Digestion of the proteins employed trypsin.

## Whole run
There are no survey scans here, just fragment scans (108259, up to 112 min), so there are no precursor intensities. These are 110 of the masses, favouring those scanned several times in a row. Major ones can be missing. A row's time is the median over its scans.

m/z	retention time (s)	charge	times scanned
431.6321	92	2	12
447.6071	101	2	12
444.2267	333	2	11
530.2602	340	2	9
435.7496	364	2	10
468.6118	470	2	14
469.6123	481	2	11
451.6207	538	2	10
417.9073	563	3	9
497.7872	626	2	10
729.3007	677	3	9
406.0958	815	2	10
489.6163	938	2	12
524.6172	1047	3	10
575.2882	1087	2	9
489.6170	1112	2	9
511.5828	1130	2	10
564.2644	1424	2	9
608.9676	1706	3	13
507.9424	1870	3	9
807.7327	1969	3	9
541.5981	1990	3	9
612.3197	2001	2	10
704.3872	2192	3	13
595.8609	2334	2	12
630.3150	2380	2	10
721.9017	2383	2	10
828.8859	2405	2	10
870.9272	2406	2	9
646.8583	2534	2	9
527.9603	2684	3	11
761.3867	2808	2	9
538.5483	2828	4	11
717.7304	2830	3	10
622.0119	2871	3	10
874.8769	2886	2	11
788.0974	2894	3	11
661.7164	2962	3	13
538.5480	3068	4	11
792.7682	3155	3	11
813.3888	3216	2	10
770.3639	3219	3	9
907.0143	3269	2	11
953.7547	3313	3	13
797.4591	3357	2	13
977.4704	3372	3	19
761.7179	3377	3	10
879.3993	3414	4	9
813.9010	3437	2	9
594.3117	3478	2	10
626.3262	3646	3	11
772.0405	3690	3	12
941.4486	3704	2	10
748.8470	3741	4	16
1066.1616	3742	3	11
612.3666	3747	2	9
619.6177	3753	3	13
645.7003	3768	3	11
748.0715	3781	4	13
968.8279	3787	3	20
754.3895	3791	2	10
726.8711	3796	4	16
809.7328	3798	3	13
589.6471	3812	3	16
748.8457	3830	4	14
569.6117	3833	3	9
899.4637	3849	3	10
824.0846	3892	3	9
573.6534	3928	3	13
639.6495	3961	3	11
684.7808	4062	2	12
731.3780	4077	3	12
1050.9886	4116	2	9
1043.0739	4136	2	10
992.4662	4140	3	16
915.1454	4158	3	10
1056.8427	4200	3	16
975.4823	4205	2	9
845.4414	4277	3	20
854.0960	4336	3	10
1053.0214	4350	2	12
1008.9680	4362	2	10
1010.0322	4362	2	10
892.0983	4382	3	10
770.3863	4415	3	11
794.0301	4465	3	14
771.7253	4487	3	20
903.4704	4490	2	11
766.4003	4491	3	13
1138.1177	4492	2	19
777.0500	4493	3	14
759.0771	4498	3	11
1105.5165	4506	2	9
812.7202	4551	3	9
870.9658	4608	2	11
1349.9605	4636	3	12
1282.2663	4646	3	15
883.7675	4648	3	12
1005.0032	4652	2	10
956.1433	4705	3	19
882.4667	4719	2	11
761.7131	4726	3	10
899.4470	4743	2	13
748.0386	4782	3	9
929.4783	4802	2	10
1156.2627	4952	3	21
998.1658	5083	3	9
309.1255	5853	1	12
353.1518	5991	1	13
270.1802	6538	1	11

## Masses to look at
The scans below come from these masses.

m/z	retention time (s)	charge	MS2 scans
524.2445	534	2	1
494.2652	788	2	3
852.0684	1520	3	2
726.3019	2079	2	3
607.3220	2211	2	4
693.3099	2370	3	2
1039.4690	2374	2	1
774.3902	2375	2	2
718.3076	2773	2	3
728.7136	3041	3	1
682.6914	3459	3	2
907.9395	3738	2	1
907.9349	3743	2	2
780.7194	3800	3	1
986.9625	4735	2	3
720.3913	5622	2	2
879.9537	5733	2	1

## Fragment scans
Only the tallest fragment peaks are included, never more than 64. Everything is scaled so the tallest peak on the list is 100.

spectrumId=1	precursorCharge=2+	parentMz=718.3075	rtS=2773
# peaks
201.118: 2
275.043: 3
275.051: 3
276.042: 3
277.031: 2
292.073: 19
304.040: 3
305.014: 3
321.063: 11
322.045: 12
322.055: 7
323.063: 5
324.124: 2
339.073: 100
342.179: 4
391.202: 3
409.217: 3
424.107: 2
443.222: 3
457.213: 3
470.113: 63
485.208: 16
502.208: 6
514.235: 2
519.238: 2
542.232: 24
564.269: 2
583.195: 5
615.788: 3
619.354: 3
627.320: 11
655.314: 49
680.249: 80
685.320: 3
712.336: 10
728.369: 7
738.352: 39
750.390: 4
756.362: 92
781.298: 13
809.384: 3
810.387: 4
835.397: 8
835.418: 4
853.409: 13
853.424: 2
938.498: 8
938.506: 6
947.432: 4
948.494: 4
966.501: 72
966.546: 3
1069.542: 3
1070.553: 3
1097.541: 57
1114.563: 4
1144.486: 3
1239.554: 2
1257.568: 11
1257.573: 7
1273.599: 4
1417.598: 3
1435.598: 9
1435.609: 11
Labelled peaks: 321.063 y2-18, 339.073 y2, 342.179 int(PIM), 409.217 int(HGIT), 457.213 a4, 470.113 y3, 485.208 b4, 502.208 int(PIMC[+57.0215]), 514.235 a5, 542.232 b5, 583.195 y4, 627.320 a6, 655.314 b6, 680.249 y5, 728.369 a7, 738.352 b7-18, 756.362 b7, 781.298 y6, 835.418 b8-18, 853.424 b8, 938.506 a9, 948.494 b9-18, 966.501 b9, 1069.542 a10, 1070.553 a10 M+1, 1097.541 b10, 1239.554 b11-18, 1257.573 b11, 1435.609 prec
Best hit: AFEHGITPIMC[+57.0215]C[+57.0215]
Chance of being right: 99%

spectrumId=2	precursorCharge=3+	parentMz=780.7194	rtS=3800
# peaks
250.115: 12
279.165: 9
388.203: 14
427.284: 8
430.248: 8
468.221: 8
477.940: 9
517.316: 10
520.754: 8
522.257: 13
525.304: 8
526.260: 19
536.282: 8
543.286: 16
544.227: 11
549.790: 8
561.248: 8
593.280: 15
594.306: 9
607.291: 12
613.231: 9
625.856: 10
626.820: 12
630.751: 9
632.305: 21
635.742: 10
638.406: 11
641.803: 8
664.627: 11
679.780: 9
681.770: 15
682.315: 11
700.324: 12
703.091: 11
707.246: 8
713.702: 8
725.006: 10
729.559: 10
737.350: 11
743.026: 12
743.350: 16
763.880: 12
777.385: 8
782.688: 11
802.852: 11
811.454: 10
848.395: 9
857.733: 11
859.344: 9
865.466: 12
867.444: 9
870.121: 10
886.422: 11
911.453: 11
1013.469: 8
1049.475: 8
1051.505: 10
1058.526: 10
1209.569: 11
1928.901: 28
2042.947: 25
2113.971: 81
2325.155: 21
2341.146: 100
Labelled peaks: 593.280 y10^2, 632.305 y5, 743.026 y20^3, 763.880 y13^2, 1013.469 y18-17^2, 1928.901 y17, 2042.947 y18, 2113.971 y19
Best hit: ILANSAEDDLIFATYAHNAYK
Chance of being right: 60%

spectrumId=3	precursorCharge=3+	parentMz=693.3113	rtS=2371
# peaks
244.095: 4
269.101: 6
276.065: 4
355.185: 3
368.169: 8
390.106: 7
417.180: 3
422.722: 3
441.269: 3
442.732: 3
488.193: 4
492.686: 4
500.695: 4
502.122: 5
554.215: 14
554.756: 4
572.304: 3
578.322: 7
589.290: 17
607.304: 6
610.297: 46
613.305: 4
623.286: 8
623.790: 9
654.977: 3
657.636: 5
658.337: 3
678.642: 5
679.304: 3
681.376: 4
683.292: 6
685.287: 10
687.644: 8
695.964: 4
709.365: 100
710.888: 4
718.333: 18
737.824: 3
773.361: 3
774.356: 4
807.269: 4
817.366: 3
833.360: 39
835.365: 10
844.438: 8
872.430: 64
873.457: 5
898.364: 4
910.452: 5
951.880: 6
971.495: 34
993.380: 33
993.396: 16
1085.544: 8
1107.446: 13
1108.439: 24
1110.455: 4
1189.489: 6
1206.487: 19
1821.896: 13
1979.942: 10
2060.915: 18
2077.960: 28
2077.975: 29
Labelled peaks: 269.101 b2, 276.065 int(C[+57.0215]D), 355.185 b6^2, 368.169 b3, 390.106 int(NC[+57.0215]D), 417.180 y8^2, 441.269 int(VELV), 488.193 y9-18^2, 554.215 y10^2, 589.290 y6, 610.297 b5, 623.286 b10^2, 623.790 b10^2 M+1, 685.287 y12^2, 687.644 prec-17^3, 709.365 b6, 718.333 y7, 833.360 y8, 844.438 a7, 872.430 b7, 971.495 b8, 993.396 y9, 1085.544 b9, 1107.446 y10, 1189.489 y11-17, 1206.487 y11
Best hit: MHVELVYVNC[+57.0215]DENADAAK
Chance of being right: 99%

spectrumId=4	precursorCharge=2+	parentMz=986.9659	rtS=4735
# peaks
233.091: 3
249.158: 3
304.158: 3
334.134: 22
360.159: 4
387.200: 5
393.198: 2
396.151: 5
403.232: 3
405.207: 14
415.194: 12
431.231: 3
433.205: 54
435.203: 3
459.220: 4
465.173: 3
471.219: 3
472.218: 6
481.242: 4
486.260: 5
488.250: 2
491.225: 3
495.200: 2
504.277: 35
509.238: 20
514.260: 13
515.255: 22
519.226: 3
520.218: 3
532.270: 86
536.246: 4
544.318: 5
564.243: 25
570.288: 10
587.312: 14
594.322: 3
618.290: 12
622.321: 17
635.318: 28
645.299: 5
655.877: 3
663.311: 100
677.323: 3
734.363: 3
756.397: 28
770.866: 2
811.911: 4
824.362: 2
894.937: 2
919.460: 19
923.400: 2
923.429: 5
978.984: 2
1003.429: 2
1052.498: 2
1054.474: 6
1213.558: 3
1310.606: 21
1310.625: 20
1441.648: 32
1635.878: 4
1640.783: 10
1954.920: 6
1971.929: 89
Labelled peaks: 334.134 b3, 403.232 int(GFVV), 415.194 b4-18, 431.231 y4, 433.205 b4, 504.277 a5, 514.260 b5-18, 532.270 b5, 544.318 y5, 635.318 a6, 645.299 b6-18, 663.311 b6, 756.397 y7, 770.866 y13^2, 919.460 y8, 923.429 b8, 1054.474 b9, 1213.558 y10, 1310.625 y11, 1441.648 y12
Best hit: EGFVVMPYMYPDLNAAR
Chance of being right: 99%

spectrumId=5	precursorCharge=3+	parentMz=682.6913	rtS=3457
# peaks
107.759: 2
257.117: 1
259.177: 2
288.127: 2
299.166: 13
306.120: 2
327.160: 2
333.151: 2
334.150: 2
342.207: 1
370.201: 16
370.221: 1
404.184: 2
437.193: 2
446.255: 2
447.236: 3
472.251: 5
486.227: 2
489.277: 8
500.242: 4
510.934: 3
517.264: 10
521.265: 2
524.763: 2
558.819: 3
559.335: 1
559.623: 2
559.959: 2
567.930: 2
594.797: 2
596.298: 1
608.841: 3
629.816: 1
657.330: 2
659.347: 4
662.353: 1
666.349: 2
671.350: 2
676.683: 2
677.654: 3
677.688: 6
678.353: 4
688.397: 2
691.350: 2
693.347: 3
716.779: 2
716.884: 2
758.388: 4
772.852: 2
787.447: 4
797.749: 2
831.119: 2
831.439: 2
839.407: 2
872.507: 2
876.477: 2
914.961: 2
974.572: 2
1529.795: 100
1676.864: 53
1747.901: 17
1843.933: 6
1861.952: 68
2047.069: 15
Labelled peaks: 299.166 b3, 333.151 int(NAF), 370.201 b4, 446.255 y4, 489.277 a5, 500.242 b5-17, 517.264 b5, 521.265 b10-18^2, 559.335 y5, 608.841 y11^2, 657.330 y6-17, 666.349 y12^2, 676.683 prec-18^3, 678.353 b13-17^2, 716.884 y13^2, 787.447 y7, 914.961 b17^2, 1529.795 y14, 1676.864 y15, 1747.901 y16, 1843.933 y17-18, 1861.952 y17
Best hit: AINAFPTDTKAELDLVEAK
Chance of being right: 99%

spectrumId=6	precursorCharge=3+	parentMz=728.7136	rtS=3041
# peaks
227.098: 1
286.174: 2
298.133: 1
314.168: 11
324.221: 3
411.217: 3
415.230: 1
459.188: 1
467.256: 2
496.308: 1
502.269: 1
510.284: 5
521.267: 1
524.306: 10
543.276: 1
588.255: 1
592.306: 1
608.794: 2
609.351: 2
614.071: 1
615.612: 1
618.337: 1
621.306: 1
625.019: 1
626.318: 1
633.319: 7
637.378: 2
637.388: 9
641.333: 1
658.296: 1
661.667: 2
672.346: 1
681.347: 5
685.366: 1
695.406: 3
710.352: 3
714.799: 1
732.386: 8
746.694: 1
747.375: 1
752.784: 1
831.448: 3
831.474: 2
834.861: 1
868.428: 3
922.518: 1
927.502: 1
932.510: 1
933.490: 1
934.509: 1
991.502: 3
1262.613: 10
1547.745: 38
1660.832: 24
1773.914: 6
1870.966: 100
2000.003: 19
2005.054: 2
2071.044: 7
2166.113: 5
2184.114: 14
Labelled peaks: 286.174 a3, 314.168 b3, 411.217 b4, 496.308 a5, 502.269 y9^2, 524.306 b5, 633.319 y5, 637.388 b6, 672.346 y13-18^2, 681.347 y13^2, 732.386 y6, 831.448 y7, 922.518 b9, 932.510 y8, 991.502 y19-18^2, 1262.613 y12, 1547.745 y15, 1660.832 y16, 1773.914 y17, 1870.966 y18, 2000.003 y19, 2071.044 y20, 2184.114 prec
Best hit: IAEPLLGEVGSDATVVNEDKK
Chance of being right: 99%

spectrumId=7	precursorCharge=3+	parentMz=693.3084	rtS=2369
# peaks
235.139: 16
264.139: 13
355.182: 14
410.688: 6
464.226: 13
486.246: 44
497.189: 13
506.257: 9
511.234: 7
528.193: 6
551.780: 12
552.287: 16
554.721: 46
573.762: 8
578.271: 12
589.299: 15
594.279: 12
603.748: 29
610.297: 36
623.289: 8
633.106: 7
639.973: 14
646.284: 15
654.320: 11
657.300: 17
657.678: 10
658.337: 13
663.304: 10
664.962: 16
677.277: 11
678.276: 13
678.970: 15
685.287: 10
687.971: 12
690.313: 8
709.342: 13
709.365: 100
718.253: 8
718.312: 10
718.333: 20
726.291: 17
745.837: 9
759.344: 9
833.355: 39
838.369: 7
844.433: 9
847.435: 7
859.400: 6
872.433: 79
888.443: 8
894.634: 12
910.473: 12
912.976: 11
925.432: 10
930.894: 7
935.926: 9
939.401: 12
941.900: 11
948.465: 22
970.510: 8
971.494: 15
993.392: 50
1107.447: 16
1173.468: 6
The same precursor as scan 3 and at about the same time. Shared peaks include scan 3's b8, b10^2, y6, y7, y8, y9, y10 and y12^2.
Labelled peaks: 355.182 b6^2, 486.246 b8^2, 589.299 y6, 603.748 y11^2, 610.297 b5, 623.289 b10^2, 685.287 y12^2, 709.365 b6, 718.333 y7, 833.355 y8, 844.433 a7, 872.433 b7, 930.894 b16^2, 971.494 b8, 993.392 y9, 1107.447 y10
Best hit: MHVELVYVNC[+57.0215]DENADAAK
Chance of being right: 99%

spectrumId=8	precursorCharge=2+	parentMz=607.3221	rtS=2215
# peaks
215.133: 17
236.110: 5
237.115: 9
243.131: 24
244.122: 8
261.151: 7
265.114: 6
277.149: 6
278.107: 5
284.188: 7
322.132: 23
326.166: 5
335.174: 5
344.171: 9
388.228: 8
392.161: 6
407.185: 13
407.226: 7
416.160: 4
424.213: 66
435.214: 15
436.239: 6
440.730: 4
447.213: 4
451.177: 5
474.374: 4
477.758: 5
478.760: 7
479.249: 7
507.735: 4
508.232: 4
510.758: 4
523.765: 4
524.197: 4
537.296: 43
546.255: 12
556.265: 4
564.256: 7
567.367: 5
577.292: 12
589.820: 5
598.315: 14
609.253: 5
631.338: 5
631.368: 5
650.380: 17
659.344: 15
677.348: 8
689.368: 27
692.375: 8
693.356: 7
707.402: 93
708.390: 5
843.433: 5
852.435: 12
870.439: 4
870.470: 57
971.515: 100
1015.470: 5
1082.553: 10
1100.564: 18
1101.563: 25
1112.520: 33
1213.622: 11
Labelled peaks: 215.133 a2, 243.131 b2, 244.122 y2-17, 261.151 y2, 265.114 int(TY), 277.149 int(IY), 326.166 b3-18, 344.171 b3, 407.185 y3-17, 424.213 y3, 451.177 int(ETYG), 477.758 y8-17^2, 537.296 y4, 546.255 b5-18, 564.256 b5, 598.315 prec-18^2, 650.380 y5, 659.344 b6-18, 677.348 b6, 707.402 y6, 870.470 y7, 971.515 y8, 1082.553 y9-18, 1100.564 y9
Best hit: IETYGIIYNK
Chance of being right: 99%

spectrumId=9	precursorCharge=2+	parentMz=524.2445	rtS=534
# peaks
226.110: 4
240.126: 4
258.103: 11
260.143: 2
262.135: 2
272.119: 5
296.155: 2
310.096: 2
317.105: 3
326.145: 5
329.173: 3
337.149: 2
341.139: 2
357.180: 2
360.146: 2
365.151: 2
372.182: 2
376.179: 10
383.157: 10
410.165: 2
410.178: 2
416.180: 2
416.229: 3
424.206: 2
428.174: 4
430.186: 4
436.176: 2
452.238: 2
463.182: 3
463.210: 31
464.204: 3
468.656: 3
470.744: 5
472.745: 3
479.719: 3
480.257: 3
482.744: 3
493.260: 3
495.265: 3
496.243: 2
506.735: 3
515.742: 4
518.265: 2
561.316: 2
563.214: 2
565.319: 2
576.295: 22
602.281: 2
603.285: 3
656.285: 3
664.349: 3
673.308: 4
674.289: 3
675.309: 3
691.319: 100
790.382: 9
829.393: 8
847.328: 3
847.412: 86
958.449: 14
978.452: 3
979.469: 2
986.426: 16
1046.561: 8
Labelled peaks: 258.103 b3, 262.135 y2, 272.119 int(GVD), 317.105 int(SND), 357.180 b4, 376.179 y3, 424.206 y8^2, 430.186 int(DLSN), 463.210 y4, 479.719 y9-18^2, 515.742 prec-17^2, 576.295 y5, 673.308 y6-18, 674.289 y6-17, 691.319 y6, 790.382 y7, 829.393 y8-18, 847.412 y8, 958.449 y9-18
Best hit: AEGVDLSNDK
Chance of being right: 99%

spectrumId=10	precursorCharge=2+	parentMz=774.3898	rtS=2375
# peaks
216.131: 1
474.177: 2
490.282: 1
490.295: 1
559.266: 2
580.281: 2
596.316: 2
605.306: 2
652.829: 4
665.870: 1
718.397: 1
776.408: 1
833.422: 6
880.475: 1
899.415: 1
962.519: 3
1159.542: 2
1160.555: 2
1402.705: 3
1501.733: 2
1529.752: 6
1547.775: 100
Labelled peaks: 216.131 a2, 474.177 b4, 490.282 y4, 580.281 b10^2, 605.306 y5, 652.829 y11^2, 718.397 y6, 833.422 y7, 1159.542 b10, 1547.775 prec
Best hit: [+57.0215]-SVDDIKDLDTLEK
Chance of being right: 40%

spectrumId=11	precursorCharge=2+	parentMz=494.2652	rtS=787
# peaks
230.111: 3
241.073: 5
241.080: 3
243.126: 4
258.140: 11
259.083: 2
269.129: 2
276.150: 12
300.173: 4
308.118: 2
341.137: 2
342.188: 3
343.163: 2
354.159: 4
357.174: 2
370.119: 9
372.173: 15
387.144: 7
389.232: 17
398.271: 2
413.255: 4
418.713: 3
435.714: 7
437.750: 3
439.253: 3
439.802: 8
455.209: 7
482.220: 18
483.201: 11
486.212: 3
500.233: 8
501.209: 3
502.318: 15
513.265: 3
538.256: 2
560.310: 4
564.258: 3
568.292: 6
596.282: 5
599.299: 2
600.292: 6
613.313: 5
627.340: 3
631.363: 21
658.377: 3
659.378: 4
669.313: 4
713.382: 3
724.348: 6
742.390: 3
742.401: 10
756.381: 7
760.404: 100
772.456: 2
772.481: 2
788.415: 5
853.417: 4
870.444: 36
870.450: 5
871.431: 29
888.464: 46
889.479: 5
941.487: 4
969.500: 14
Labelled peaks: 258.140 y2-18, 276.150 y2, 357.174 b3, 372.173 int(EEL), 387.144 int(QEE), 389.232 y3, 486.212 b4, 500.233 int(QEEL), 502.318 y4, 599.299 b5, 631.363 y5, 742.401 y6-18, 760.404 y6, 870.450 y7-18, 871.431 y7-17, 888.464 y7
Best hit: VQEELIEK
Chance of being right: 99%

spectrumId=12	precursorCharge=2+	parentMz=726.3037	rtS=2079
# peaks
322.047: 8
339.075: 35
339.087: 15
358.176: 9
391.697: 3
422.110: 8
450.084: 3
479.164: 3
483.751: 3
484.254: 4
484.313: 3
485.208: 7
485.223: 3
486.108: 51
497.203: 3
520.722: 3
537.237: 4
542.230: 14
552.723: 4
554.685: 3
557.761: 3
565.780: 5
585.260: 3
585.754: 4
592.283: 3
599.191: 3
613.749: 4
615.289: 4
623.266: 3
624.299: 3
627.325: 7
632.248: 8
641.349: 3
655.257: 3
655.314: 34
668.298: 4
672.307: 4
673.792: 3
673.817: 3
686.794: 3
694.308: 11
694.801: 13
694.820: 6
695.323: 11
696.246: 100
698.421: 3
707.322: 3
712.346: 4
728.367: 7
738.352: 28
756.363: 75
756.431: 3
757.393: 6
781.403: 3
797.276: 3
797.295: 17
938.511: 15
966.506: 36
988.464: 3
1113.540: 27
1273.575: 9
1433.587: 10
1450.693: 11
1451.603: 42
Against scan 1, this peptide measures about 15.99 Da heavier. Shared peaks include that scan's b4, b5, b6, b7, b9 and y2. Shifted by that mass: that scan's b10 to 1113.540, b11 to 1273.575, y3 to 486.108, y4 to 599.191, y5 to 696.246.
Labelled peaks: 339.075 y2, 358.176 int(PIM[+15.9949]), 422.110 y3-64, 483.751 b9^2, 484.254 b9^2 M+1, 485.208 b4, 486.108 y3, 542.230 b5, 552.723 y9^2, 599.191 y4, 632.248 y5-64, 655.314 b6, 694.308 prec-64^2, 696.246 y5, 728.367 a7, 738.352 b7-18, 756.363 b7, 797.295 y6, 966.506 b9, 1113.540 b10, 1273.575 b11, 1451.603 prec
Best hit: AFEHGITPIM[+15.9949]C[+57.0215]C[+57.0215]
Chance of being right: 99%

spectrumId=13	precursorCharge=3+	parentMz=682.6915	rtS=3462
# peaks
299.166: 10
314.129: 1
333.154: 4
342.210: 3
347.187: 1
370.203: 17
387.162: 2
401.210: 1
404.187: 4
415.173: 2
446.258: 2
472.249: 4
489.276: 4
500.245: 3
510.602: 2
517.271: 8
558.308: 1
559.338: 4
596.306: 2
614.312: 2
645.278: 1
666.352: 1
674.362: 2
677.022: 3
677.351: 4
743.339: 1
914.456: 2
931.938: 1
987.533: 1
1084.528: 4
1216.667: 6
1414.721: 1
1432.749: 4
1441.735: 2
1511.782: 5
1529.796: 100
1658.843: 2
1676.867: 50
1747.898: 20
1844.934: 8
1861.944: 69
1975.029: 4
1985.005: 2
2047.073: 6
The same precursor as scan 5 and at about the same time. Recurring here: that scan's b5, y4, y5, y12^2, y14, y15, y16 and y17.
Labelled peaks: 299.166 b3, 333.154 int(NAF), 342.210 a4, 347.187 y3, 370.203 b4, 446.258 y4, 489.276 a5, 500.245 b5-17, 517.271 b5, 558.308 y10^2, 559.338 y5, 596.306 b6-18, 614.312 int(PTDTKA), 666.352 y12^2, 674.362 y6, 677.022 prec-17^3, 677.351 prec-17^3 M+1, 987.533 y9, 1216.667 y11, 1414.721 y13-18, 1432.749 y13, 1511.782 y14-18, 1529.796 y14, 1658.843 y15-18, 1676.867 y15, 1747.898 y16, 1844.934 y17-17, 1861.944 y17, 1975.029 y18
Best hit: AINAFPTDTKAELDLVEAK
Chance of being right: 99%

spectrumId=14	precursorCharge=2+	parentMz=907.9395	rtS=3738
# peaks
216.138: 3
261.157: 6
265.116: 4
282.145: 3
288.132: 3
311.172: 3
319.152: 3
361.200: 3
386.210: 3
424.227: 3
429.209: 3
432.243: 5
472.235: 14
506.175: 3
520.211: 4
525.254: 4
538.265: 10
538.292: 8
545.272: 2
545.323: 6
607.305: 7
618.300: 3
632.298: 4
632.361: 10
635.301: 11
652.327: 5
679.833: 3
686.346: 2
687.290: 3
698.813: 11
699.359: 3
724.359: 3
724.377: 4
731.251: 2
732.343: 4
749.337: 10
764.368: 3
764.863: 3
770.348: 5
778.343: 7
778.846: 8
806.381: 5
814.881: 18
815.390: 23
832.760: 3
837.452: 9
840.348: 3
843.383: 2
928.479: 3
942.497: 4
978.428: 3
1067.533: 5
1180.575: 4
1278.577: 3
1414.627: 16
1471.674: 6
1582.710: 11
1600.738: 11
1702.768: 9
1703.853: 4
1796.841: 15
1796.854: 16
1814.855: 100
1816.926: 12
Labelled peaks: 472.235 b4, 520.211 int(QYNN), 525.254 y9-17^2, 538.292 y5, 607.305 a5, 635.301 b5, 698.813 b11-18^2, 724.377 y6, 749.337 b6, 764.368 b12^2, 764.863 b12^2 M+1, 806.381 b13-17^2, 814.881 b13^2, 815.390 b13^2 M+1, 837.452 y7, 978.428 b8, 1180.575 y10, 1414.627 b11, 1471.674 y12, 1582.710 y13-18, 1600.738 y13, 1814.855 prec
Best hit: TIEQYNNDIWHLTPA
Chance of being right: 99%

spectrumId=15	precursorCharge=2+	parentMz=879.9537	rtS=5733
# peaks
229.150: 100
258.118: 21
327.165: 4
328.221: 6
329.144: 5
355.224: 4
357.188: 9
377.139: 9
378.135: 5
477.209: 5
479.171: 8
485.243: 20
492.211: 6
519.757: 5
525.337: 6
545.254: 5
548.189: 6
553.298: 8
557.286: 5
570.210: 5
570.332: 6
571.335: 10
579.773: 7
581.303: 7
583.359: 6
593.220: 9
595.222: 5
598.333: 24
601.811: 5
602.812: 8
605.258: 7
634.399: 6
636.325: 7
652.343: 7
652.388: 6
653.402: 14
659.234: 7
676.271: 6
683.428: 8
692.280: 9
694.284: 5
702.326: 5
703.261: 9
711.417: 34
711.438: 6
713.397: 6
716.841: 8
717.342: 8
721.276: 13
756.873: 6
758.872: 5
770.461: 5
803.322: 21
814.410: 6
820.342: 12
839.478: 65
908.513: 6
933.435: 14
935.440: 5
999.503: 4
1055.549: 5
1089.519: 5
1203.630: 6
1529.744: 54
Labelled peaks: 229.150 y2, 258.118 b2, 328.221 y3, 329.144 int(DNV), 357.188 b3, 485.243 b4, 557.286 y5, 581.303 b5-17, 598.333 b5, 711.417 b6, 839.478 b7, 908.513 b8-18, 1055.549 b9
Best hit: WAVQLLQSEFDNVPL
Chance of being right: 99%

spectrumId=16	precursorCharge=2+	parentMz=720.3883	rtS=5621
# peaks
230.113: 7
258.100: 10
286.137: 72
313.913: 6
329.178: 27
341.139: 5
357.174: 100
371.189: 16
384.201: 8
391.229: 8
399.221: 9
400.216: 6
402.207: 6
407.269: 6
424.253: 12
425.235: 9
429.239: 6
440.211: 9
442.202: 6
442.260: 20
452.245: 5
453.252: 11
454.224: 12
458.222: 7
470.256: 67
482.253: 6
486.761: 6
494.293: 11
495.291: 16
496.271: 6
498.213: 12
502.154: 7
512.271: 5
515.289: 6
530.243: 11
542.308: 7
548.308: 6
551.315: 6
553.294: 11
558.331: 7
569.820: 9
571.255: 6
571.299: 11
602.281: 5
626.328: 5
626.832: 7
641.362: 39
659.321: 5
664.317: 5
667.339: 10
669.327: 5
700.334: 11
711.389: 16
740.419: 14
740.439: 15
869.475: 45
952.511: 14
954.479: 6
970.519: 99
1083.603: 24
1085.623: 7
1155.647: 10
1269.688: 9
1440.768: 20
Labelled peaks: 286.137 b3, 329.178 a4, 357.174 b4, 371.189 int(ADAI), 407.269 y3, 442.260 a5, 452.245 b5-18, 470.256 b5, 494.293 y4, 542.308 y9^2, 553.294 b6-18, 571.299 b6, 626.328 y11-18^2, 626.832 y11-17^2, 641.362 y5, 700.334 b7, 711.389 prec-18^2, 740.439 y6, 869.475 y7, 952.511 y8-18, 970.519 y8, 1083.603 y9, 1269.688 y11
Best hit: VADAITEVFSLFK
Chance of being right: 99%

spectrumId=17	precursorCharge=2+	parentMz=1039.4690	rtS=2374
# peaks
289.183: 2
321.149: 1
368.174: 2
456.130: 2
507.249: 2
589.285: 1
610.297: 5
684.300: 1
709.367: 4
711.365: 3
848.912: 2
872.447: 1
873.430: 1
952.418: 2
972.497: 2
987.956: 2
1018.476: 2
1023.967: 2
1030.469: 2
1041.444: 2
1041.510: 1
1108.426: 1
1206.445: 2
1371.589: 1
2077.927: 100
The same neutral mass as scan 3, in a different charge state and at about the same time. Shared peaks include that scan's b3, b5, b6, b7 and y6.
Labelled peaks: 289.183 y3, 368.174 b3, 589.285 y6, 610.297 b5, 709.367 b6, 872.447 b7, 1030.469 prec-18^2, 2077.927 prec
Best hit: MHVELVYVNC[+57.0215]DENADAAK
Chance of being right: 90%

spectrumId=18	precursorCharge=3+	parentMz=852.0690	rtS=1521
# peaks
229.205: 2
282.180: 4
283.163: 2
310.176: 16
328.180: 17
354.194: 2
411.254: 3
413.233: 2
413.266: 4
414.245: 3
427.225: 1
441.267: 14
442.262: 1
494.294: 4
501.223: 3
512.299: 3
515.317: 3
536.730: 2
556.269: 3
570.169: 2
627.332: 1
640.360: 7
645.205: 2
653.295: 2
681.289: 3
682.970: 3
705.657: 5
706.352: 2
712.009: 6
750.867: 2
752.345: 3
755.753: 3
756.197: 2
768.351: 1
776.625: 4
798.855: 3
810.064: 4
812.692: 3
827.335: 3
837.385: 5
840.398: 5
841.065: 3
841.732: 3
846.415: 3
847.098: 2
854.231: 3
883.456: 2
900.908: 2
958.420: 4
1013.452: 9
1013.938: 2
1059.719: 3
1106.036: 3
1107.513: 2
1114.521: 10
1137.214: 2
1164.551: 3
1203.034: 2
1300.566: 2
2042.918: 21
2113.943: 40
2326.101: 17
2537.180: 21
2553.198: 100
Labelled peaks: 310.176 b3-18, 328.180 b3, 427.225 int(LAQN), 441.267 b4, 494.294 b5-18, 512.299 b5, 640.360 b6, 706.352 y6-17, 846.415 prec-17^3, 883.456 b8, 900.908 y16^2, 1013.452 y18-17^2, 2042.918 y18, 2113.943 y19, 2326.101 y21
Best hit: EVVLAQNENDNNLHSGPDGFEKK
Chance of being right: 90%

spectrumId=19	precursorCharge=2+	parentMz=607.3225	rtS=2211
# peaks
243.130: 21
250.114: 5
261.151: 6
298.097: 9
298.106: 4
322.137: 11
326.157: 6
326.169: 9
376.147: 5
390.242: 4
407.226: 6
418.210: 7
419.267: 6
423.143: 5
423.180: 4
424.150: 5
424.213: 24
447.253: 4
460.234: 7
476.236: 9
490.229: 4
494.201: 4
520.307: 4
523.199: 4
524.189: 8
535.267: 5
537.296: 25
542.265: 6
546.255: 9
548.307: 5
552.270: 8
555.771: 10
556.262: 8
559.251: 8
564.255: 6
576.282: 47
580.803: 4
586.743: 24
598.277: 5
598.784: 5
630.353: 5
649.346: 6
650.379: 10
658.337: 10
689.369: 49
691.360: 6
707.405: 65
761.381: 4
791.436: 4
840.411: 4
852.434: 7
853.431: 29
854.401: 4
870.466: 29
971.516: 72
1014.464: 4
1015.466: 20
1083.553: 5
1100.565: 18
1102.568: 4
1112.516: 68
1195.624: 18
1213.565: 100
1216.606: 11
The same precursor as scan 8 and at about the same time. The peaks in common include that scan's y2, y3, y4, y5, y6, y7, y8 and y9.
Labelled peaks: 243.130 b2, 261.151 y2, 322.137 int(TYG), 326.169 b3-18, 424.213 y3, 447.253 int(YGII), 537.296 y4, 542.265 y9-17^2, 546.255 b5-18, 564.255 b5, 650.379 y5, 707.405 y6, 853.431 y7-17, 870.466 y7, 971.516 y8, 1083.553 y9-17, 1100.565 y9
Best hit: IETYGIIYNK
Chance of being right: 99%

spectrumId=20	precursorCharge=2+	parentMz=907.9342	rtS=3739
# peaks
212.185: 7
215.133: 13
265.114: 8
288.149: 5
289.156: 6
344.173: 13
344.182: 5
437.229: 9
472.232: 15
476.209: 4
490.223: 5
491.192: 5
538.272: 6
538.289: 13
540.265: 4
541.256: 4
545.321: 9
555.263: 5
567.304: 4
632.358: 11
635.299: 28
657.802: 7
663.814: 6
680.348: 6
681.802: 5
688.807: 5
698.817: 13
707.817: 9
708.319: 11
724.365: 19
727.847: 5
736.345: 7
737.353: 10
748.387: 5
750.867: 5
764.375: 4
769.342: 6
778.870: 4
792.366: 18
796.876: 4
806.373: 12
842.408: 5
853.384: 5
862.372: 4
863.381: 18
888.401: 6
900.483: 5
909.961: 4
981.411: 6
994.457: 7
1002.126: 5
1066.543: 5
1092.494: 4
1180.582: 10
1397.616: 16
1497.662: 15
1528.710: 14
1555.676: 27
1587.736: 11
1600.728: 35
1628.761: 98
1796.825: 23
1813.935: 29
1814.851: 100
The same precursor as scan 14 and at about the same time. The peaks in common include that scan's b4, b5, b12^2, y5, y6, y10 and y13.
Labelled peaks: 288.149 y3, 344.182 b3, 437.229 int(IWH), 472.232 b4, 538.272 int(WHLT), 538.289 y5, 635.299 b5, 663.814 y11-17^2, 698.817 b11-18^2, 707.817 b11^2, 708.319 b11^2 M+1, 724.365 y6, 727.847 y12-17^2, 736.345 y12^2, 764.375 b12^2, 792.366 y13-17^2, 806.373 b13-17^2, 863.381 b7, 1066.543 y9, 1180.582 y10, 1397.616 b11-17, 1600.728 y13, 1628.761 b13, 1814.851 prec
Best hit: TIEQYNNDIWHLTPA
Chance of being right: 99%

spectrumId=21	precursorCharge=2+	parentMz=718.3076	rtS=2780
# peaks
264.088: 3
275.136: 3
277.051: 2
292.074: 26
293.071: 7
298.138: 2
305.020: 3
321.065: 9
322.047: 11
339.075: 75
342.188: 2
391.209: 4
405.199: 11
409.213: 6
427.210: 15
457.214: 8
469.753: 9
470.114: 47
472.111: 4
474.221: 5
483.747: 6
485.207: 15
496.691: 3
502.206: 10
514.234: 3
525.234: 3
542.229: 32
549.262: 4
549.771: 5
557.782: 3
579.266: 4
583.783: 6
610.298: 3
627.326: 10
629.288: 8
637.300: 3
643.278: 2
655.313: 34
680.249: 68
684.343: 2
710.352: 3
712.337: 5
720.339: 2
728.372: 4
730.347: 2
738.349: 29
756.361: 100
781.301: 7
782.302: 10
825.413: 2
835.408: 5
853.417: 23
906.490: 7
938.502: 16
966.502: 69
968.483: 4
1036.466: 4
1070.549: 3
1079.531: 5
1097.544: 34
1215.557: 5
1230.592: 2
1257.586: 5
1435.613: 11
Same precursor as scan 1 and at about the same time. Recurring here: that scan's b8, b9, b10, b11, y2, y3, y5 and y6.
Labelled peaks: 292.074 int(MC[+57.0215]), 321.065 y2-18, 339.075 y2, 409.213 int(HGIT), 427.210 b8^2, 457.214 a4, 470.114 y3, 483.747 b9^2, 485.207 b4, 514.234 a5, 542.229 b5, 549.262 b10^2, 629.288 b11^2, 637.300 b6-18, 655.313 b6, 680.249 y5, 738.349 b7-18, 756.361 b7, 781.301 y6, 825.413 a8, 835.408 b8-18, 853.417 b8, 938.502 a9, 966.502 b9, 1079.531 b10-18, 1097.544 b10, 1257.586 b11, 1435.613 prec
Best hit: AFEHGITPIMC[+57.0215]C[+57.0215]
Chance of being right: 99%

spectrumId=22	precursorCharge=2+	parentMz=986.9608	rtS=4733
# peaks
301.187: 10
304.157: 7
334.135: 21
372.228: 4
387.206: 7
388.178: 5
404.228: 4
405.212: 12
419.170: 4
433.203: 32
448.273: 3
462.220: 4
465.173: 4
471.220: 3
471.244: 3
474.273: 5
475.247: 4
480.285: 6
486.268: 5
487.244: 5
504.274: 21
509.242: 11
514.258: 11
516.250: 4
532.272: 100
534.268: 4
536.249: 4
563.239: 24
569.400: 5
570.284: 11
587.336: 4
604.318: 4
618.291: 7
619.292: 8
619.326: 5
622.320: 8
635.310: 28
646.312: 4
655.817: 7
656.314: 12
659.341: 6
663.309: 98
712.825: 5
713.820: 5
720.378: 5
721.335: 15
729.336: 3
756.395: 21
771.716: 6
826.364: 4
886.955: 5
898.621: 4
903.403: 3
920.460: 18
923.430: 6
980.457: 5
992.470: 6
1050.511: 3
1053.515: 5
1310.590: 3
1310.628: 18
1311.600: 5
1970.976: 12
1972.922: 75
The same precursor as scan 4 and at about the same time. Shared peaks include that scan's b3, b4, b5, b6, b8, y7 and y11.
Labelled peaks: 334.135 b3, 405.212 a4, 433.203 b4, 514.258 b5-18, 532.272 b5, 655.817 y11^2, 659.341 y6, 663.309 b6, 712.825 y12-17^2, 721.335 y12^2, 756.395 y7, 923.430 b8, 1050.511 y9, 1310.628 y11, 1972.922 prec
Best hit: EGFVVMPYMYPDLNAAR
Chance of being right: 90%

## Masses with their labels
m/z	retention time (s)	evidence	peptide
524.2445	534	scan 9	AEGVDLSNDK
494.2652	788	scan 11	VQEELIEK
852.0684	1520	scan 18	EVVLAQNENDNNLHSGPDGFEKK
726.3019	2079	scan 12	AFEHGITPIM[+15.9949]C[+57.0215]C[+57.0215]
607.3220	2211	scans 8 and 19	IETYGIIYNK
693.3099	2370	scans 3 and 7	MHVELVYVNC[+57.0215]DENADAAK
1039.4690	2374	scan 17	MHVELVYVNC[+57.0215]DENADAAK
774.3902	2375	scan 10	[+57.0215]-SVDDIKDLDTLEK (only a guess)
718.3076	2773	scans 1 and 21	AFEHGITPIMC[+57.0215]C[+57.0215]
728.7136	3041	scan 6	IAEPLLGEVGSDATVVNEDKK
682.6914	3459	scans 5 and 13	AINAFPTDTKAELDLVEAK
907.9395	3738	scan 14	TIEQYNNDIWHLTPA
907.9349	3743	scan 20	TIEQYNNDIWHLTPA
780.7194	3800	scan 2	ILANSAEDDLIFATYAHNAYK (uncertain)
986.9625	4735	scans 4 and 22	EGFVVMPYMYPDLNAAR
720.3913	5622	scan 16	VADAITEVFSLFK
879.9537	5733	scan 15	WAVQLLQSEFDNVPL